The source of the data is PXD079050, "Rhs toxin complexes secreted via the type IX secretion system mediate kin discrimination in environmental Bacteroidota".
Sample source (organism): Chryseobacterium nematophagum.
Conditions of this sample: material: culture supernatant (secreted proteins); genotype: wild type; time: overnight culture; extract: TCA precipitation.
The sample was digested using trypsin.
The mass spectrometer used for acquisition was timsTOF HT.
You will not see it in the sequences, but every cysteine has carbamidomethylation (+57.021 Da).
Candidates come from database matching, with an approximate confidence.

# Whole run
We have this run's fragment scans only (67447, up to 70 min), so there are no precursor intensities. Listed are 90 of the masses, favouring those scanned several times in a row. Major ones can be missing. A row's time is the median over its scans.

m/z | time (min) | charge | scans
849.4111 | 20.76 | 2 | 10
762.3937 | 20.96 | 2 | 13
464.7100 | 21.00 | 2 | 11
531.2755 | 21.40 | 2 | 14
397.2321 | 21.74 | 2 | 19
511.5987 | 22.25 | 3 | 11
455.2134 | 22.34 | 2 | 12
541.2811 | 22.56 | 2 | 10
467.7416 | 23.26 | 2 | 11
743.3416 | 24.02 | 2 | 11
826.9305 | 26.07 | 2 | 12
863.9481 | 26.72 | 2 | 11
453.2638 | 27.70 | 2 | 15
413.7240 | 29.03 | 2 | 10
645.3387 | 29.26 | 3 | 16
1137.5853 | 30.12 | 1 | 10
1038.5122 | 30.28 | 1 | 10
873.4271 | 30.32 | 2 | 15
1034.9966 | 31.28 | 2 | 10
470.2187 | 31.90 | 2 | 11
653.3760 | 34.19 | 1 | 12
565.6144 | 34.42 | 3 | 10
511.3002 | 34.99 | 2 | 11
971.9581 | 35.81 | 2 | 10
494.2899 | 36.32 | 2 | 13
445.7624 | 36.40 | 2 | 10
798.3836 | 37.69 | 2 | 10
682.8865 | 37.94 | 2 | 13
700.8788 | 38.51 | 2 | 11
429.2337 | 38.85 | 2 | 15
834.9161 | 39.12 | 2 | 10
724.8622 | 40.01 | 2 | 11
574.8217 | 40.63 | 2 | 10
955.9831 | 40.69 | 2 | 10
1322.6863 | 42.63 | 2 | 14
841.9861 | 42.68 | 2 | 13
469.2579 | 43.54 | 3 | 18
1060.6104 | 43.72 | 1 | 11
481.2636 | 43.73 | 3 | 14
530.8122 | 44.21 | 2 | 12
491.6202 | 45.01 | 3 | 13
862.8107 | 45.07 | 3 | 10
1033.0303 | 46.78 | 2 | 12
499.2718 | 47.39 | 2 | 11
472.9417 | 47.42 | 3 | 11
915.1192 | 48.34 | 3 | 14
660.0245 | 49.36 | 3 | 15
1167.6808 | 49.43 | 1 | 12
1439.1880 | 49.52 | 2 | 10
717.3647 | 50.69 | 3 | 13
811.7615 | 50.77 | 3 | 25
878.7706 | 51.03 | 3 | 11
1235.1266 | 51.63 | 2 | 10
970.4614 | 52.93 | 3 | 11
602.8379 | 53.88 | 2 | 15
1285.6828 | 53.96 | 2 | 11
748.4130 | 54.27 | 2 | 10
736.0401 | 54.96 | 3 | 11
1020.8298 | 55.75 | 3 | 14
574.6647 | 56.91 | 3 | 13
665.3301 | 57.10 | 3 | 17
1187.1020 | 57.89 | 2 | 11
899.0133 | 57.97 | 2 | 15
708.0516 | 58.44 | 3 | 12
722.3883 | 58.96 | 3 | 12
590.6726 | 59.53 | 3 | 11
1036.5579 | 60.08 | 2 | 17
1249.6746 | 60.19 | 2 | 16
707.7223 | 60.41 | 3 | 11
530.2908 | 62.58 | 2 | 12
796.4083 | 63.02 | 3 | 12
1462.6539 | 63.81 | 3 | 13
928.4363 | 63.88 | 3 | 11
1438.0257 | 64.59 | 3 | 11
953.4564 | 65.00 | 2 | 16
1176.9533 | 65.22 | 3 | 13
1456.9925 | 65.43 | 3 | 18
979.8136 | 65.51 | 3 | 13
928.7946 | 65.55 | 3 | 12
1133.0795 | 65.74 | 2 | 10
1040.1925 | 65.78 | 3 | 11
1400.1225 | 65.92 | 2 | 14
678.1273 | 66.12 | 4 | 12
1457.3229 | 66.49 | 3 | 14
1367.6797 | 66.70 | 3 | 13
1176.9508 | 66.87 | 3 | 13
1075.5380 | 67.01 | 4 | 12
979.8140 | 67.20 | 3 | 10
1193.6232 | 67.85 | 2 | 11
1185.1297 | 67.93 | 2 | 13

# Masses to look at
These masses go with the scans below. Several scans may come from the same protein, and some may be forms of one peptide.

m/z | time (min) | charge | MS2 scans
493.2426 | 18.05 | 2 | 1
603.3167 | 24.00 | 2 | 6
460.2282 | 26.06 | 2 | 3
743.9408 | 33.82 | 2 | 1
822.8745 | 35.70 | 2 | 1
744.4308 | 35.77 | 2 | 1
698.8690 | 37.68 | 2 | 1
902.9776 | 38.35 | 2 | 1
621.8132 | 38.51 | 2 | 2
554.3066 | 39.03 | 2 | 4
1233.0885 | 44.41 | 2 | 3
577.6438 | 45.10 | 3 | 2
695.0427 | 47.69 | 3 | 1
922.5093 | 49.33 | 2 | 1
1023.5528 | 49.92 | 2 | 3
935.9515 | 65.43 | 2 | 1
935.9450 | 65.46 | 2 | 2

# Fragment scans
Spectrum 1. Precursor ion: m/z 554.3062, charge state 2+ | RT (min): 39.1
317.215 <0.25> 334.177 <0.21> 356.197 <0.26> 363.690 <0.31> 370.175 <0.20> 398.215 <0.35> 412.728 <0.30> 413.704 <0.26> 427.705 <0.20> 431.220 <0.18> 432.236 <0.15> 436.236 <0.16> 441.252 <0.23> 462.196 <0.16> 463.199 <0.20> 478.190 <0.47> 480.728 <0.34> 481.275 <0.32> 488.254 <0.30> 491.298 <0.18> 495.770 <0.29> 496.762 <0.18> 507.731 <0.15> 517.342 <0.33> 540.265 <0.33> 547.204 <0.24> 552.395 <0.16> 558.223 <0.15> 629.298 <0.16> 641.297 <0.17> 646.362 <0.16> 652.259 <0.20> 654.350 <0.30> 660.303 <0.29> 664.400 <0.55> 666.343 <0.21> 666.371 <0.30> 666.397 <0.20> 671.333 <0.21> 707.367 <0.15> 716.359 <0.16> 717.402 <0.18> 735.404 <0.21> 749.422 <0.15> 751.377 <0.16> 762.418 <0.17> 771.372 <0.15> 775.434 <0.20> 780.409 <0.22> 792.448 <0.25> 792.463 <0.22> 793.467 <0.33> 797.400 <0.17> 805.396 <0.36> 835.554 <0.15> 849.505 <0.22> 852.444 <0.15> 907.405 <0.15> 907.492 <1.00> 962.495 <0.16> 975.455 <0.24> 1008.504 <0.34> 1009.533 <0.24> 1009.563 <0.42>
Matched peaks:
mz,ion
317.215,y3
517.342,y5
664.400,y6
792.463,y7
907.492,y8
775.434,y7-NH3
495.770,y9-H2O(2+)
660.303,b6-H2O
Top candidate: VTDQFSLGLK
Estimated probability: 99%
Lower-ranked matches: none close

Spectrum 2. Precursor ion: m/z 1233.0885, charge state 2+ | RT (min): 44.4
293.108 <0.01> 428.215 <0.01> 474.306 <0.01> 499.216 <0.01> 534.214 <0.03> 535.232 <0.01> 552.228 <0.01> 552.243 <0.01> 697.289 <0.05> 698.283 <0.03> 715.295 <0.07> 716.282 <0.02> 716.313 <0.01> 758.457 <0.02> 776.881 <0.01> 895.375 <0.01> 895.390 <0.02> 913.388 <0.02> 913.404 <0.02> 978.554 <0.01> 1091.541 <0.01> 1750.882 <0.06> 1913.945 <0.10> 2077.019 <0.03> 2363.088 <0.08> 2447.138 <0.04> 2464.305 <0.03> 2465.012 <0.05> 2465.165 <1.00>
Matched peaks:
mz,ion
776.881,y14(2+)
1750.882,y16
1913.945,y17
2077.019,y18
552.228,b5
715.295,b6
913.388,b8
534.214,b5-H2O
697.289,b6-H2O
895.390,b8-H2O
2465.165,p
Top candidate: Q(+0.98)SATYYPTPNSNYGYGNINVLK
Estimated probability: 50%
Lower-ranked matches: another sequence or form 50%

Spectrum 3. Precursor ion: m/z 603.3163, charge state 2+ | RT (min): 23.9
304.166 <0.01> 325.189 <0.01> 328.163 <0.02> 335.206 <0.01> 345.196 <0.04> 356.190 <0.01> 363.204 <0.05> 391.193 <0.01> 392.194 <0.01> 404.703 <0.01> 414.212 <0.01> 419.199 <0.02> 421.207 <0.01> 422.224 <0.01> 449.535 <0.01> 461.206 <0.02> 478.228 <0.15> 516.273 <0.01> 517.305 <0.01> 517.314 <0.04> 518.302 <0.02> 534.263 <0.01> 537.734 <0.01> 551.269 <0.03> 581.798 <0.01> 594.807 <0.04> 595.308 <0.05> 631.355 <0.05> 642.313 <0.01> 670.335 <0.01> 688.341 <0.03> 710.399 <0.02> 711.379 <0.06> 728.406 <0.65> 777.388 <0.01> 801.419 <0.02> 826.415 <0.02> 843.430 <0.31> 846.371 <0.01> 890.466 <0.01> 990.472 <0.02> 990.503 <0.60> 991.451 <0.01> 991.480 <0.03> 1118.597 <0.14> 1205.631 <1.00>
Matched peaks: no ion series assigned
Top candidate: unknown

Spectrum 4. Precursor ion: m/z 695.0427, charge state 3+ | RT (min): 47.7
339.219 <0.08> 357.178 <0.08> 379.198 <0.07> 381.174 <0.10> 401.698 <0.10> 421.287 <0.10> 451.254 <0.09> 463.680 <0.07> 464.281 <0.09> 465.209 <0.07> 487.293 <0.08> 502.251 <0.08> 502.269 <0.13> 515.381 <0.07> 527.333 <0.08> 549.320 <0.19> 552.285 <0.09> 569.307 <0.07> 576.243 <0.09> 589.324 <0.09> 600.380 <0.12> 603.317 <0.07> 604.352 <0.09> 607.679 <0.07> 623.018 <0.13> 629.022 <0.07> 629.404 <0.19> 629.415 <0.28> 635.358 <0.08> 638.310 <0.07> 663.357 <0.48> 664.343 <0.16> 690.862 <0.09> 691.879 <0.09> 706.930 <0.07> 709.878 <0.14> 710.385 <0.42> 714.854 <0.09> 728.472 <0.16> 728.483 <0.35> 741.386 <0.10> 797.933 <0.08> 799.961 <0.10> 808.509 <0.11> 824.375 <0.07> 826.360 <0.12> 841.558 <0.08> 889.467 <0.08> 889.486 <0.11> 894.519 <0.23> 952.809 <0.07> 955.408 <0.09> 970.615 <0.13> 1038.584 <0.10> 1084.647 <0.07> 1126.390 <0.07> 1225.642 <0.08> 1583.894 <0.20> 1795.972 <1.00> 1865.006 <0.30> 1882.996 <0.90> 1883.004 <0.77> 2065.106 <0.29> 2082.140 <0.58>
Matched peaks:
mz,ion
629.404,y5
728.483,y6
841.558,y7
421.287,y7(2+)
970.615,y8
1084.647,y9
1583.894,y14
1795.972,y16
1882.996,y17
889.486,y16-H2O(2+)
1865.006,y17-H2O
357.178,NEI internal
Top candidate: SLSPDGNSIQNEIVNVIRK
Estimated probability: 90%
Lower-ranked matches: none close

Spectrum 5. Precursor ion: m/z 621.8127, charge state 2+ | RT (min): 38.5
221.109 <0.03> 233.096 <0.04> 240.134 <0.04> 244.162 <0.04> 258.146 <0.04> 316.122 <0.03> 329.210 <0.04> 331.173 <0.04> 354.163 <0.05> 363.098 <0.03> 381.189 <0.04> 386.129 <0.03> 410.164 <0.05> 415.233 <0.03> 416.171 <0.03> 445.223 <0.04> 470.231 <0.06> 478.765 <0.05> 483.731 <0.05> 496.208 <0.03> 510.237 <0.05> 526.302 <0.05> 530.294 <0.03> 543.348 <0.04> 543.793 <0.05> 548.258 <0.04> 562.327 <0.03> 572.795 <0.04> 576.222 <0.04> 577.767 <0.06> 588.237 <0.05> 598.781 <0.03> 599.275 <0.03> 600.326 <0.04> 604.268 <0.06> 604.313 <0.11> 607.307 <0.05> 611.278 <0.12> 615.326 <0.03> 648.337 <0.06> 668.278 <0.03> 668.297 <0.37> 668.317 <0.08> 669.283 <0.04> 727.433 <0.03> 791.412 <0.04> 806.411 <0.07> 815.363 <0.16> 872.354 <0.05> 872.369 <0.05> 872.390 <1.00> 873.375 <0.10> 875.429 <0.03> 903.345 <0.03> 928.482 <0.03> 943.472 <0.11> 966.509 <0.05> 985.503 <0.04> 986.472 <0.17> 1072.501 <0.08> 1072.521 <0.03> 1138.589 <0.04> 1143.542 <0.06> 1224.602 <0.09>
Matched peaks:
mz,ion
611.278,y5
668.297,y6
815.363,y7
872.390,y8
1072.501,y10
1143.542,y11
258.146,b3
806.411,b9
240.134,b3-H2O
Top candidate: VASIGFGSSFDR
Estimated probability: 99%
Lower-ranked matches: none close

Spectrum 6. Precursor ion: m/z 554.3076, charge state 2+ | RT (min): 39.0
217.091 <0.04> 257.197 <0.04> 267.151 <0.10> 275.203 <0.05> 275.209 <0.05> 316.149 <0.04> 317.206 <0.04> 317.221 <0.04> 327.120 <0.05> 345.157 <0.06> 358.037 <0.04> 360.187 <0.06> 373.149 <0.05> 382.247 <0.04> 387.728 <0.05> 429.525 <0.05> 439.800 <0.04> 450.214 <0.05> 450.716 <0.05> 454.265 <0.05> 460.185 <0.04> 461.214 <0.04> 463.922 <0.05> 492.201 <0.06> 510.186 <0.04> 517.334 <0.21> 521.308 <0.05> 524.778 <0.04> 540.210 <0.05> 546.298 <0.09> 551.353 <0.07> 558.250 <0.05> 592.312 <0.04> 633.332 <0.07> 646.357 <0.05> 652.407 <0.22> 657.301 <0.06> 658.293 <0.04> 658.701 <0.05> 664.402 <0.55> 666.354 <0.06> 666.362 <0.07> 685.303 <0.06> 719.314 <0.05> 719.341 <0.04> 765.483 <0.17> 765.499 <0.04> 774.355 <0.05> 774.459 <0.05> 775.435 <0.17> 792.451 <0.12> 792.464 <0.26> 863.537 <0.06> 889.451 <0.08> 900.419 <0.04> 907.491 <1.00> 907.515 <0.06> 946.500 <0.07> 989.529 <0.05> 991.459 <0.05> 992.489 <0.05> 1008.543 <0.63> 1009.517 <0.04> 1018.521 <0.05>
The same precursor as scan 1 and at about the same time. The peaks in common include scan 1's y3, y5, y6, y7 and y8.
Matched peaks:
mz,ion
317.221,y3
517.334,y5
664.402,y6
792.464,y7
907.491,y8
1008.543,y9
316.149,b3
774.459,y7-H2O
775.435,y7-NH3
387.728,y7-H2O(2+)
774.355,b7-NH3
Top candidate: VTDQFSLGLK
Estimated probability: 99%
Lower-ranked matches: none close

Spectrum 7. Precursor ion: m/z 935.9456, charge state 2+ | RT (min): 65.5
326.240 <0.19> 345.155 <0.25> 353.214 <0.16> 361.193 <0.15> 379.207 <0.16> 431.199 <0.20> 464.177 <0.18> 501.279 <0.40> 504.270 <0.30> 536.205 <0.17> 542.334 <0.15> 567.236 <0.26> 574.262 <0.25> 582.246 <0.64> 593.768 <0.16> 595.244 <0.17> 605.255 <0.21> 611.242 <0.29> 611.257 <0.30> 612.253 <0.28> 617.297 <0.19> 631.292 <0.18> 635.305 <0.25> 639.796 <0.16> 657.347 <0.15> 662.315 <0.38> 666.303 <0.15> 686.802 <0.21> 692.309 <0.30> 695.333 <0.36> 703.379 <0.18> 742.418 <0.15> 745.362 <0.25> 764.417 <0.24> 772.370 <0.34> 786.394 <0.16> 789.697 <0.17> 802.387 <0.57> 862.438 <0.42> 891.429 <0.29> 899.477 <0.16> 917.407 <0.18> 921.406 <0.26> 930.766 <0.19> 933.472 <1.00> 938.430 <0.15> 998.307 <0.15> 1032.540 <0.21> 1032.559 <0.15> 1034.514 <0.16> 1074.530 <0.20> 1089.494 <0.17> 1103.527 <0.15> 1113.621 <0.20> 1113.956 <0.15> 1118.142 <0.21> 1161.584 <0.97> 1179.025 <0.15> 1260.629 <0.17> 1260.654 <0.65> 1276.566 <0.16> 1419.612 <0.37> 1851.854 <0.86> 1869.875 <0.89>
Matched peaks:
mz,ion
504.270,y4
635.305,y5
862.438,y7
933.472,y8
1032.540,y9
1161.584,y10
1260.654,y11
464.177,b4
611.242,b5
938.430,b8
617.297,y5-H2O
692.309,b6-H2O
921.406,b8-NH3
Top candidate: SFDNFVEVANIMDELK
Estimated probability: 99%
Lower-ranked matches: none close

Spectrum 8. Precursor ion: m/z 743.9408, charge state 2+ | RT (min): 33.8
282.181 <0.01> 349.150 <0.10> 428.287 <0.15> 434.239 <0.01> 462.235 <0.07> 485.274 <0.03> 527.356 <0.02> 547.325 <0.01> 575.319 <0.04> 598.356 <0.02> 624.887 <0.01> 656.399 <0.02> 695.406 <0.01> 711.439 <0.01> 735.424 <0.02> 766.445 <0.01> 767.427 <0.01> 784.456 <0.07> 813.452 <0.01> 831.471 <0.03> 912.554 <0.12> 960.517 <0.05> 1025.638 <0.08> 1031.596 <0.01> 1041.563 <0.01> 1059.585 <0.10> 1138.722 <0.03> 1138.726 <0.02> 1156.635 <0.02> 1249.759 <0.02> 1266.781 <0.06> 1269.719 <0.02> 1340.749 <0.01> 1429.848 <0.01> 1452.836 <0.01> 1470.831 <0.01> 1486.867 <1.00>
Matched peaks:
mz,ion
428.287,y4
527.356,y5
656.399,y6
784.456,y7
912.554,y8
1025.638,y9
1138.722,y10
1266.781,y11
1429.848,y12
349.150,b3
462.235,b4
575.319,b5
831.471,b7
960.517,b8
1059.585,b9
1156.635,b10
1269.719,b11
1340.749,b12
766.445,y7-H2O
767.427,y7-NH3
1249.759,y11-NH3
624.887,y11-H2O(2+)
434.239,a4
547.325,a5
1031.596,a9
735.424,p-NH3(2+)
1486.867,p
282.181,PLA internal
485.274,KQEV internal
Top candidate: GYQIIKQEVPLAK
Estimated probability: 99%
Lower-ranked matches: none close

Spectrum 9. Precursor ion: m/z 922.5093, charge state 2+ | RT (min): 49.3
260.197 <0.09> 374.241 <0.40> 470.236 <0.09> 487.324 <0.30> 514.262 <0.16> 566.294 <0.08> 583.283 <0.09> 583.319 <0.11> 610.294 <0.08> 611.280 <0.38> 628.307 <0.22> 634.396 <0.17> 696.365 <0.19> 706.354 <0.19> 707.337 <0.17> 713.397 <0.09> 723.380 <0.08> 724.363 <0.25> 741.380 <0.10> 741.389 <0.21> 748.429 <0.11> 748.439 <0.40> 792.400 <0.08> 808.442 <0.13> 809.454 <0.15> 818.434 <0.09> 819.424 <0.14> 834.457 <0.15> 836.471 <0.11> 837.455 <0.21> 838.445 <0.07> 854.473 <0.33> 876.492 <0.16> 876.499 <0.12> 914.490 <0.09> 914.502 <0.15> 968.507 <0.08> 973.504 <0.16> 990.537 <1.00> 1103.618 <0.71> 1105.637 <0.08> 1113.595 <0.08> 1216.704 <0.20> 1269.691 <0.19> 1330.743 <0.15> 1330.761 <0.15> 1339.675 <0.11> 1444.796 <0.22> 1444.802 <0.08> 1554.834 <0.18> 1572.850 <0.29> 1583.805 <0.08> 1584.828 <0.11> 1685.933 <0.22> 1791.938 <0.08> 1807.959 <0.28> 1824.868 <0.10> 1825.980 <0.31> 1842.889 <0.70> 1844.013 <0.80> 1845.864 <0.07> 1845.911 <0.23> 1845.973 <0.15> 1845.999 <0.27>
Matched peaks:
mz,ion
260.197,y2
374.241,y3
487.324,y4
634.396,y5
748.439,y6
876.492,y7
990.537,y8
1103.618,y9
1216.704,y10
1330.743,y11
1444.796,y12
1572.850,y13
1685.933,y14
514.262,b5
628.307,b6
741.389,b7
854.473,b8
968.507,b9
1584.828,b14
973.504,y8-NH3
610.294,b6-H2O
611.280,b6-NH3
723.380,b7-H2O
724.363,b7-NH3
836.471,b8-H2O
837.455,b8-NH3
1339.675,b12-H2O
713.397,a7
1844.013,p
470.236,LQNN internal
Top candidate: GTLQNNLINQNFINLK
Estimated probability: 99%
Lower-ranked matches: none close

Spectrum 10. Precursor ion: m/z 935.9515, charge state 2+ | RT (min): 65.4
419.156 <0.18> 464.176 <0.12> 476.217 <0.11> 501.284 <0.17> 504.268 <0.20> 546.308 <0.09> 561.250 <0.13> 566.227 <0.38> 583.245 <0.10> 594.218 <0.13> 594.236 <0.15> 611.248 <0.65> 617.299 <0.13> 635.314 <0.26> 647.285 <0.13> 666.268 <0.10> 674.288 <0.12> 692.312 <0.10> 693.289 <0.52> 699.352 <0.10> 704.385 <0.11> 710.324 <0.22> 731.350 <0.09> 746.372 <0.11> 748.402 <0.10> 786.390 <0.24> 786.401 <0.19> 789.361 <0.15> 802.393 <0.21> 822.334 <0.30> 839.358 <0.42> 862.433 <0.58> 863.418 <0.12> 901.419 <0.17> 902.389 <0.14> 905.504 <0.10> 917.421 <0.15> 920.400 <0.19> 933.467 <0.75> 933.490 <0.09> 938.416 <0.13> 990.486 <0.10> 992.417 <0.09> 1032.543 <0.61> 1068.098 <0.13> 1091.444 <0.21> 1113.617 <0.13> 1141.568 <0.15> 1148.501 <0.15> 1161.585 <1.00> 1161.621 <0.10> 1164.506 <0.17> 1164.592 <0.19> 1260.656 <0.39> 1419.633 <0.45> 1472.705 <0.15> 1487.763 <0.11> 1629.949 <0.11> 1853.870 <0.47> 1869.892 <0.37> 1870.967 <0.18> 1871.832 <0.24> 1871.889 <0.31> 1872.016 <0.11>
The same precursor as scan 7 and at about the same time. The peaks in common include that scan's b8, y4, y5, y7, y8, y9, y10 and y11.
Matched peaks:
mz,ion
504.268,y4
635.314,y5
748.402,y6
862.433,y7
933.467,y8
1032.543,y9
1161.585,y10
1260.656,y11
464.176,b4
611.248,b5
710.324,b6
839.358,b7
938.416,b8
617.299,y5-H2O
731.350,y6-NH3
594.218,b5-NH3
692.312,b6-H2O
693.289,b6-NH3
822.334,b7-NH3
920.400,b8-H2O
992.417,b9-NH3
476.217,DNFV internal
Top candidate: SFDNFVEVANIMDELK
Estimated probability: 99%
Lower-ranked matches: none close

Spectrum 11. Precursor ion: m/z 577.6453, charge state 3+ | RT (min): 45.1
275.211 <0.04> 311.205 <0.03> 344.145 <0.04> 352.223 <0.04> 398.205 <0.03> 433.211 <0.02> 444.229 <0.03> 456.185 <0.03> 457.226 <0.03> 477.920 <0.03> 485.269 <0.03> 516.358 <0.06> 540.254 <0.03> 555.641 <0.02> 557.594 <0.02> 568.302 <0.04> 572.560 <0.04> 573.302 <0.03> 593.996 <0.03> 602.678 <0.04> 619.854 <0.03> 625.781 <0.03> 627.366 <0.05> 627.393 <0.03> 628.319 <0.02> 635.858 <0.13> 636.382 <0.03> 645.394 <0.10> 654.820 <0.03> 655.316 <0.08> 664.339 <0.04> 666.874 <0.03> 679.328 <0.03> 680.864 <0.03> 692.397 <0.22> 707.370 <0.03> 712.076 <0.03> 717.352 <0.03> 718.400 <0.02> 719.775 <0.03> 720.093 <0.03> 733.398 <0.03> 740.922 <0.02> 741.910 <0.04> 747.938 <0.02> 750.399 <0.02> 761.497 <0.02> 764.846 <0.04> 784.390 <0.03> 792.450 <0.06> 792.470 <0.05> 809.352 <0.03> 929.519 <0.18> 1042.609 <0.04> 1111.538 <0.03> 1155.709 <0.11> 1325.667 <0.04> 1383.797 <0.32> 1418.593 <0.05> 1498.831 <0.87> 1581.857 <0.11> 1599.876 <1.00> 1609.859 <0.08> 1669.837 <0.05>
Matched peaks:
mz,ion
275.211,y2
516.358,y4
645.394,y5
792.470,y6
929.519,y7
1042.609,y8
1155.709,y9
635.858,y10(2+)
1383.797,y11
692.397,y11(2+)
1498.831,y12
1599.876,y13
627.393,y5-H2O
740.922,y12-H2O(2+)
1581.857,y13-H2O
784.390,b7-H2O
344.145,DLD internal
Top candidate: MTDLDLLHFEQLKK
Estimated probability: 99%
Lower-ranked matches: none close

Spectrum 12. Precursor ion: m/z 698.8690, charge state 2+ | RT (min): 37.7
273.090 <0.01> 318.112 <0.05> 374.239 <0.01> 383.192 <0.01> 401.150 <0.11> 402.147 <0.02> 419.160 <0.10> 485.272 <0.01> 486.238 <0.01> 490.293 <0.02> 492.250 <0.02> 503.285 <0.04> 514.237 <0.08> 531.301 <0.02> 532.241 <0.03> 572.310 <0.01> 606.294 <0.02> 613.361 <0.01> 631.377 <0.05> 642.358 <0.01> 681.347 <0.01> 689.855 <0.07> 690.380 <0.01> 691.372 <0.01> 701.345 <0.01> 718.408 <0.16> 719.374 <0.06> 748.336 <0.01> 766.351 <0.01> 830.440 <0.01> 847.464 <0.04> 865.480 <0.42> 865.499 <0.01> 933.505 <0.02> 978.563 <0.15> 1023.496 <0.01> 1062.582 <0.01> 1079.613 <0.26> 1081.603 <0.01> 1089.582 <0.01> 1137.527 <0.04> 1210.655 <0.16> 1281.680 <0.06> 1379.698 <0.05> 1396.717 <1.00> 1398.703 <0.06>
Matched peaks: no ion series assigned
Top candidate: unassigned

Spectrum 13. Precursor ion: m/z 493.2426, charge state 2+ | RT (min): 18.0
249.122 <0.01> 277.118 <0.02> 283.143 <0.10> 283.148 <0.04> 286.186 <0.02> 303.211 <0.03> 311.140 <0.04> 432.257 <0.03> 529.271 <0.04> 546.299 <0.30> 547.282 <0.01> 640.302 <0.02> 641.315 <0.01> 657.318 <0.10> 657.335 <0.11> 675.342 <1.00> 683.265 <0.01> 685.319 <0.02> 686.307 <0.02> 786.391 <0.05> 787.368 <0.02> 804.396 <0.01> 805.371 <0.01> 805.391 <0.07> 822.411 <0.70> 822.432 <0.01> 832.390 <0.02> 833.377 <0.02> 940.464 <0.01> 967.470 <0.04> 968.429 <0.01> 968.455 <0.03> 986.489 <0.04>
Matched peaks:
mz,ion
303.211,y2
432.257,y3
546.299,y4
675.342,y5
822.411,y6
311.140,b2
683.265,b5
286.186,y2-NH3
529.271,y4-NH3
657.335,y5-H2O
804.396,y6-H2O
805.391,y6-NH3
283.143,a2
249.122,FE-CO internal
277.118,FE internal
Top candidate: YFENEKR
Estimated probability: 99%
Lower-ranked matches: none close

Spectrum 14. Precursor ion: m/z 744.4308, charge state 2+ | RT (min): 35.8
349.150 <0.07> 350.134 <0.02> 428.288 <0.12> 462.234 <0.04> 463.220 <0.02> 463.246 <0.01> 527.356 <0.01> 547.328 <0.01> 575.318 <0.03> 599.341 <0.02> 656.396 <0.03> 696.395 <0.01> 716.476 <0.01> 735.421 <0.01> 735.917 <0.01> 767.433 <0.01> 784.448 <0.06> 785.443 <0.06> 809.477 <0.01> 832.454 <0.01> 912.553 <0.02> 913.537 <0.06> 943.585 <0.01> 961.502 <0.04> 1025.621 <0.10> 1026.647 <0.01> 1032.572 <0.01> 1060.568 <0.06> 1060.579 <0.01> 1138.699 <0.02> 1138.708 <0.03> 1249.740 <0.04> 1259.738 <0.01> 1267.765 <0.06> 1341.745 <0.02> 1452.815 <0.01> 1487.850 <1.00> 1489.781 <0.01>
Relative to scan 8, the neutral mass is about 0.98 Da heavier. Recurring here: scan 8's b3, b4, b5, y4, y5 and y6. Moved by the same mass: that scan's b7 to 832.454, b8 to 961.502, b9 to 1060.568, b12 to 1341.745, y7 to 785.443.
Matched peaks:
mz,ion
428.288,y4
527.356,y5
656.396,y6
785.443,y7
913.537,y8
1267.765,y11
349.150,b3
462.234,b4
575.318,b5
832.454,b7
961.502,b8
1060.568,b9
1341.745,b12
767.433,y7-H2O
1249.740,y11-H2O
547.328,a5
1032.572,a9
735.421,p-H2O(2+)
735.917,p-NH3(2+)
1487.850,p
Top candidate: GYQIIKQ(+0.98)EVPLAK
Estimated probability: 60%
Lower-ranked matches: GYQ(+0.98)IIKQEVPLAK 35%

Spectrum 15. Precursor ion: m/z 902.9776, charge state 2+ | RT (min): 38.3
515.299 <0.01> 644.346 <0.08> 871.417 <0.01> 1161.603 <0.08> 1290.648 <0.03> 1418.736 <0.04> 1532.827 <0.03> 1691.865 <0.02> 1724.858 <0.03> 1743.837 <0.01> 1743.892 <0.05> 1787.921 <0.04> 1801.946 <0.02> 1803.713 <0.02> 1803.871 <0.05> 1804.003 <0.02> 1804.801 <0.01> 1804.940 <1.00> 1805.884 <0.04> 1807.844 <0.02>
Matched peaks:
mz,ion
1161.603,y10
1290.648,y11
1418.736,y12
1691.865,y14
515.299,b4
644.346,b5
1804.940,p
Top candidate: LCLKEPSNSNNFILR
Estimated probability: 90%
Lower-ranked matches: none close

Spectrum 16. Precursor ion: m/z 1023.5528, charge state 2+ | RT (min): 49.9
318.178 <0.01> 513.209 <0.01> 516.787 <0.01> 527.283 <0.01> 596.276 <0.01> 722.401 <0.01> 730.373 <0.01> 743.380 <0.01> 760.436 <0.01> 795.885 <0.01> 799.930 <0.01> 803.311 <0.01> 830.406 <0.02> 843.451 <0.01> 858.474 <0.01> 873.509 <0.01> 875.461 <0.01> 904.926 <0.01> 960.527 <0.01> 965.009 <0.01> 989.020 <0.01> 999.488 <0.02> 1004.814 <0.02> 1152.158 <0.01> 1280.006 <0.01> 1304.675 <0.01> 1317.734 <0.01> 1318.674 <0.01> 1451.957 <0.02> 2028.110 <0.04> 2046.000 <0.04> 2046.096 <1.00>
Matched peaks:
mz,ion
318.178,y3
873.509,y8
730.373,b7
743.380,y7-NH3
965.009,y18-H2O(2+)
2046.096,p
Top candidate: VTVEATEKSDILESLLNGK
Estimated probability: 60%
Lower-ranked matches: another sequence or form 40%

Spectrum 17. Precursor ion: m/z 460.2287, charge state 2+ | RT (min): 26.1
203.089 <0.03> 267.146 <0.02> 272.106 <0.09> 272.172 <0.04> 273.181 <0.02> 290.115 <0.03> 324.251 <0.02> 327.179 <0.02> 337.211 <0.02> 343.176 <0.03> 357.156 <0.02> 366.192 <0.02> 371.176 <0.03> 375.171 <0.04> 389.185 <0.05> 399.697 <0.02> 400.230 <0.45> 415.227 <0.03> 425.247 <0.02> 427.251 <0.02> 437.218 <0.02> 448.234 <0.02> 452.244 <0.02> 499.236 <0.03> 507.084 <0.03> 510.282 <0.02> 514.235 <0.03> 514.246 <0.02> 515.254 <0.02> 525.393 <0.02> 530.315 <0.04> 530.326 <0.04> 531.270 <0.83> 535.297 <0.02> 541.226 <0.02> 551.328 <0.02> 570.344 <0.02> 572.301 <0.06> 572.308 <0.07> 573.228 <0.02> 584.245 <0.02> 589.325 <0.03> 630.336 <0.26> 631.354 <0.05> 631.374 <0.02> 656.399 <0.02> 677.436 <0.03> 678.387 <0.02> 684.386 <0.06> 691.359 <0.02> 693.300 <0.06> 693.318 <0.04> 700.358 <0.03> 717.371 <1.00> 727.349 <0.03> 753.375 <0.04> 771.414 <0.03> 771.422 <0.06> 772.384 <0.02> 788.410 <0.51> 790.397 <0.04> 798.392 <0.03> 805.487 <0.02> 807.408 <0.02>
Matched peaks:
mz,ion
272.172,y2
400.230,y4
531.270,y5
630.336,y6
717.371,y7
788.410,y8
290.115,b3
389.185,b4
514.246,y5-NH3
272.106,b3-H2O
371.176,b4-H2O
357.156,MGAP internal
375.171,SVMG internal
Top candidate: MASVMGAPR
Estimated probability: 99%
Lower-ranked matches: none close

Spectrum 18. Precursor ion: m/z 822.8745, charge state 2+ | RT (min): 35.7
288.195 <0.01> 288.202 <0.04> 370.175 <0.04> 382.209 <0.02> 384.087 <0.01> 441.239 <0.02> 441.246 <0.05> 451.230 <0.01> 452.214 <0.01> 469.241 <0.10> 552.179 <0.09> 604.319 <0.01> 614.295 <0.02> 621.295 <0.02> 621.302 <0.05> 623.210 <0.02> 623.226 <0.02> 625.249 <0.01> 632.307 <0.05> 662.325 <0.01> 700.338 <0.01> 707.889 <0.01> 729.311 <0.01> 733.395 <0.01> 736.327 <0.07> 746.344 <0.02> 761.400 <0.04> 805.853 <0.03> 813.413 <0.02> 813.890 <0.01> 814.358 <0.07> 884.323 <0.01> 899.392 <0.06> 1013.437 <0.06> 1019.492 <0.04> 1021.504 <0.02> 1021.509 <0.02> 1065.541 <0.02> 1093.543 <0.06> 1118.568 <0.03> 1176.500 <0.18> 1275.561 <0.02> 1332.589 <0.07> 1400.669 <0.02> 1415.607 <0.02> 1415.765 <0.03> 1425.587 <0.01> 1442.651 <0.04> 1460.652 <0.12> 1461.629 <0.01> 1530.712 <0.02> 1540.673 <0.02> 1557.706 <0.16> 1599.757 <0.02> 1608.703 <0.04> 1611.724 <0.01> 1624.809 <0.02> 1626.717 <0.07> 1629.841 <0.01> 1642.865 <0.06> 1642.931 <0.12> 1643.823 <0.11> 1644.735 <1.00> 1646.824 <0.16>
Matched peaks:
mz,ion
288.202,y2
621.302,y5
736.327,y6
899.392,y7
1013.437,y8
1176.500,y9
1275.561,y10
1332.589,y11
1460.652,y12
1557.706,y13
370.175,b4
469.241,b5
632.307,b6
746.344,b7
1442.651,y12-H2O
1540.673,y13-NH3
451.230,b5-H2O
452.214,b5-NH3
614.295,b6-H2O
729.311,b7-NH3
441.246,a5
814.358,p-NH3(2+)
1644.735,p
382.209,PQGV internal
Top candidate: SPQGVYNYDSMDLR
Estimated probability: 99%
Lower-ranked matches: none close

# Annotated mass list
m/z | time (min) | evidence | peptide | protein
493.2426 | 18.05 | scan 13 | YFENEKR | Serine protease (A0A3M7LCP5)
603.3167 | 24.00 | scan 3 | not assigned | -
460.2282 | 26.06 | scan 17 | MASVMGAPR | Serine protease (A0A3M7LCP5)
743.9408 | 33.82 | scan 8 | GYQIIKQEVPLAK | Uncharacterized protein (A0A3M7L9M0)
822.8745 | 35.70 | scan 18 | SPQGVYNYDSMDLR | Protein glutaminase domain-containing protein (A0A3M7L8Y7)
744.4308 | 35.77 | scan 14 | GYQIIKQ(+0.98)EVPLAK (site uncertain) | Uncharacterized protein (A0A3M7L9M0)
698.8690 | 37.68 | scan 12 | not assigned | -
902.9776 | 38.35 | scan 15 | LCLKEPSNSNNFILR | Protein glutaminase domain-containing protein (A0A3M7L8Y7)
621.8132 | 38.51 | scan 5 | VASIGFGSSFDR | Serine protease (A0A3M7LCP5)
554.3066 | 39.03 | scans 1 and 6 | VTDQFSLGLK | Aromatic hydrocarbon degradation protein (A0A3M7LC37)
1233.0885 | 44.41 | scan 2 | Q(+0.98)SATYYPTPNSNYGYGNINVLK (uncertain) | Serine protease (A0A3M7LCP5), if the peptide is right
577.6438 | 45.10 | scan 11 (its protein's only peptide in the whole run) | MTDLDLLHFEQLKK | Uncharacterized protein (A0A3M7LHL6) (rests on one peptide)
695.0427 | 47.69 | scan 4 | SLSPDGNSIQNEIVNVIRK | Serine protease (A0A3M7LCP5)
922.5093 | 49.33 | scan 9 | GTLQNNLINQNFINLK | Aromatic hydrocarbon degradation protein (A0A3M7LC37)
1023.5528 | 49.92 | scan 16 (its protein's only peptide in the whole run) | VTVEATEKSDILESLLNGK (uncertain) | Type VI secretion system needle protein Hcp (A0A3M7TE71), if the peptide is right (rests on one peptide)
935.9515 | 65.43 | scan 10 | SFDNFVEVANIMDELK | Protein glutaminase domain-containing protein (A0A3M7L8Y7)
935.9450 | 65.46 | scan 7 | SFDNFVEVANIMDELK | Protein glutaminase domain-containing protein (A0A3M7L8Y7)

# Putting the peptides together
- Scans 1, 6 and 9: 2 peptides of Aromatic hydrocarbon degradation protein (D1632_07930, A0A3M7LC37). These scans cover residues 166-175 and 397-412 of its 428 residues.
- Scans 4, 5, 13 and 17: 4 peptides of Serine protease (D1632_04990, A0A3M7LCP5). These scans cover residues 77-107, 155-161 and 277-285 of its 498 residues. Scan 2 may belong here too.
- Scans 7, 10, 15 and 18: 3 peptides of Protein glutaminase domain-containing protein (D1632_06045, A0A3M7L8Y7). These scans cover residues 142-157, 281-295 and 305-318 of its 342 residues.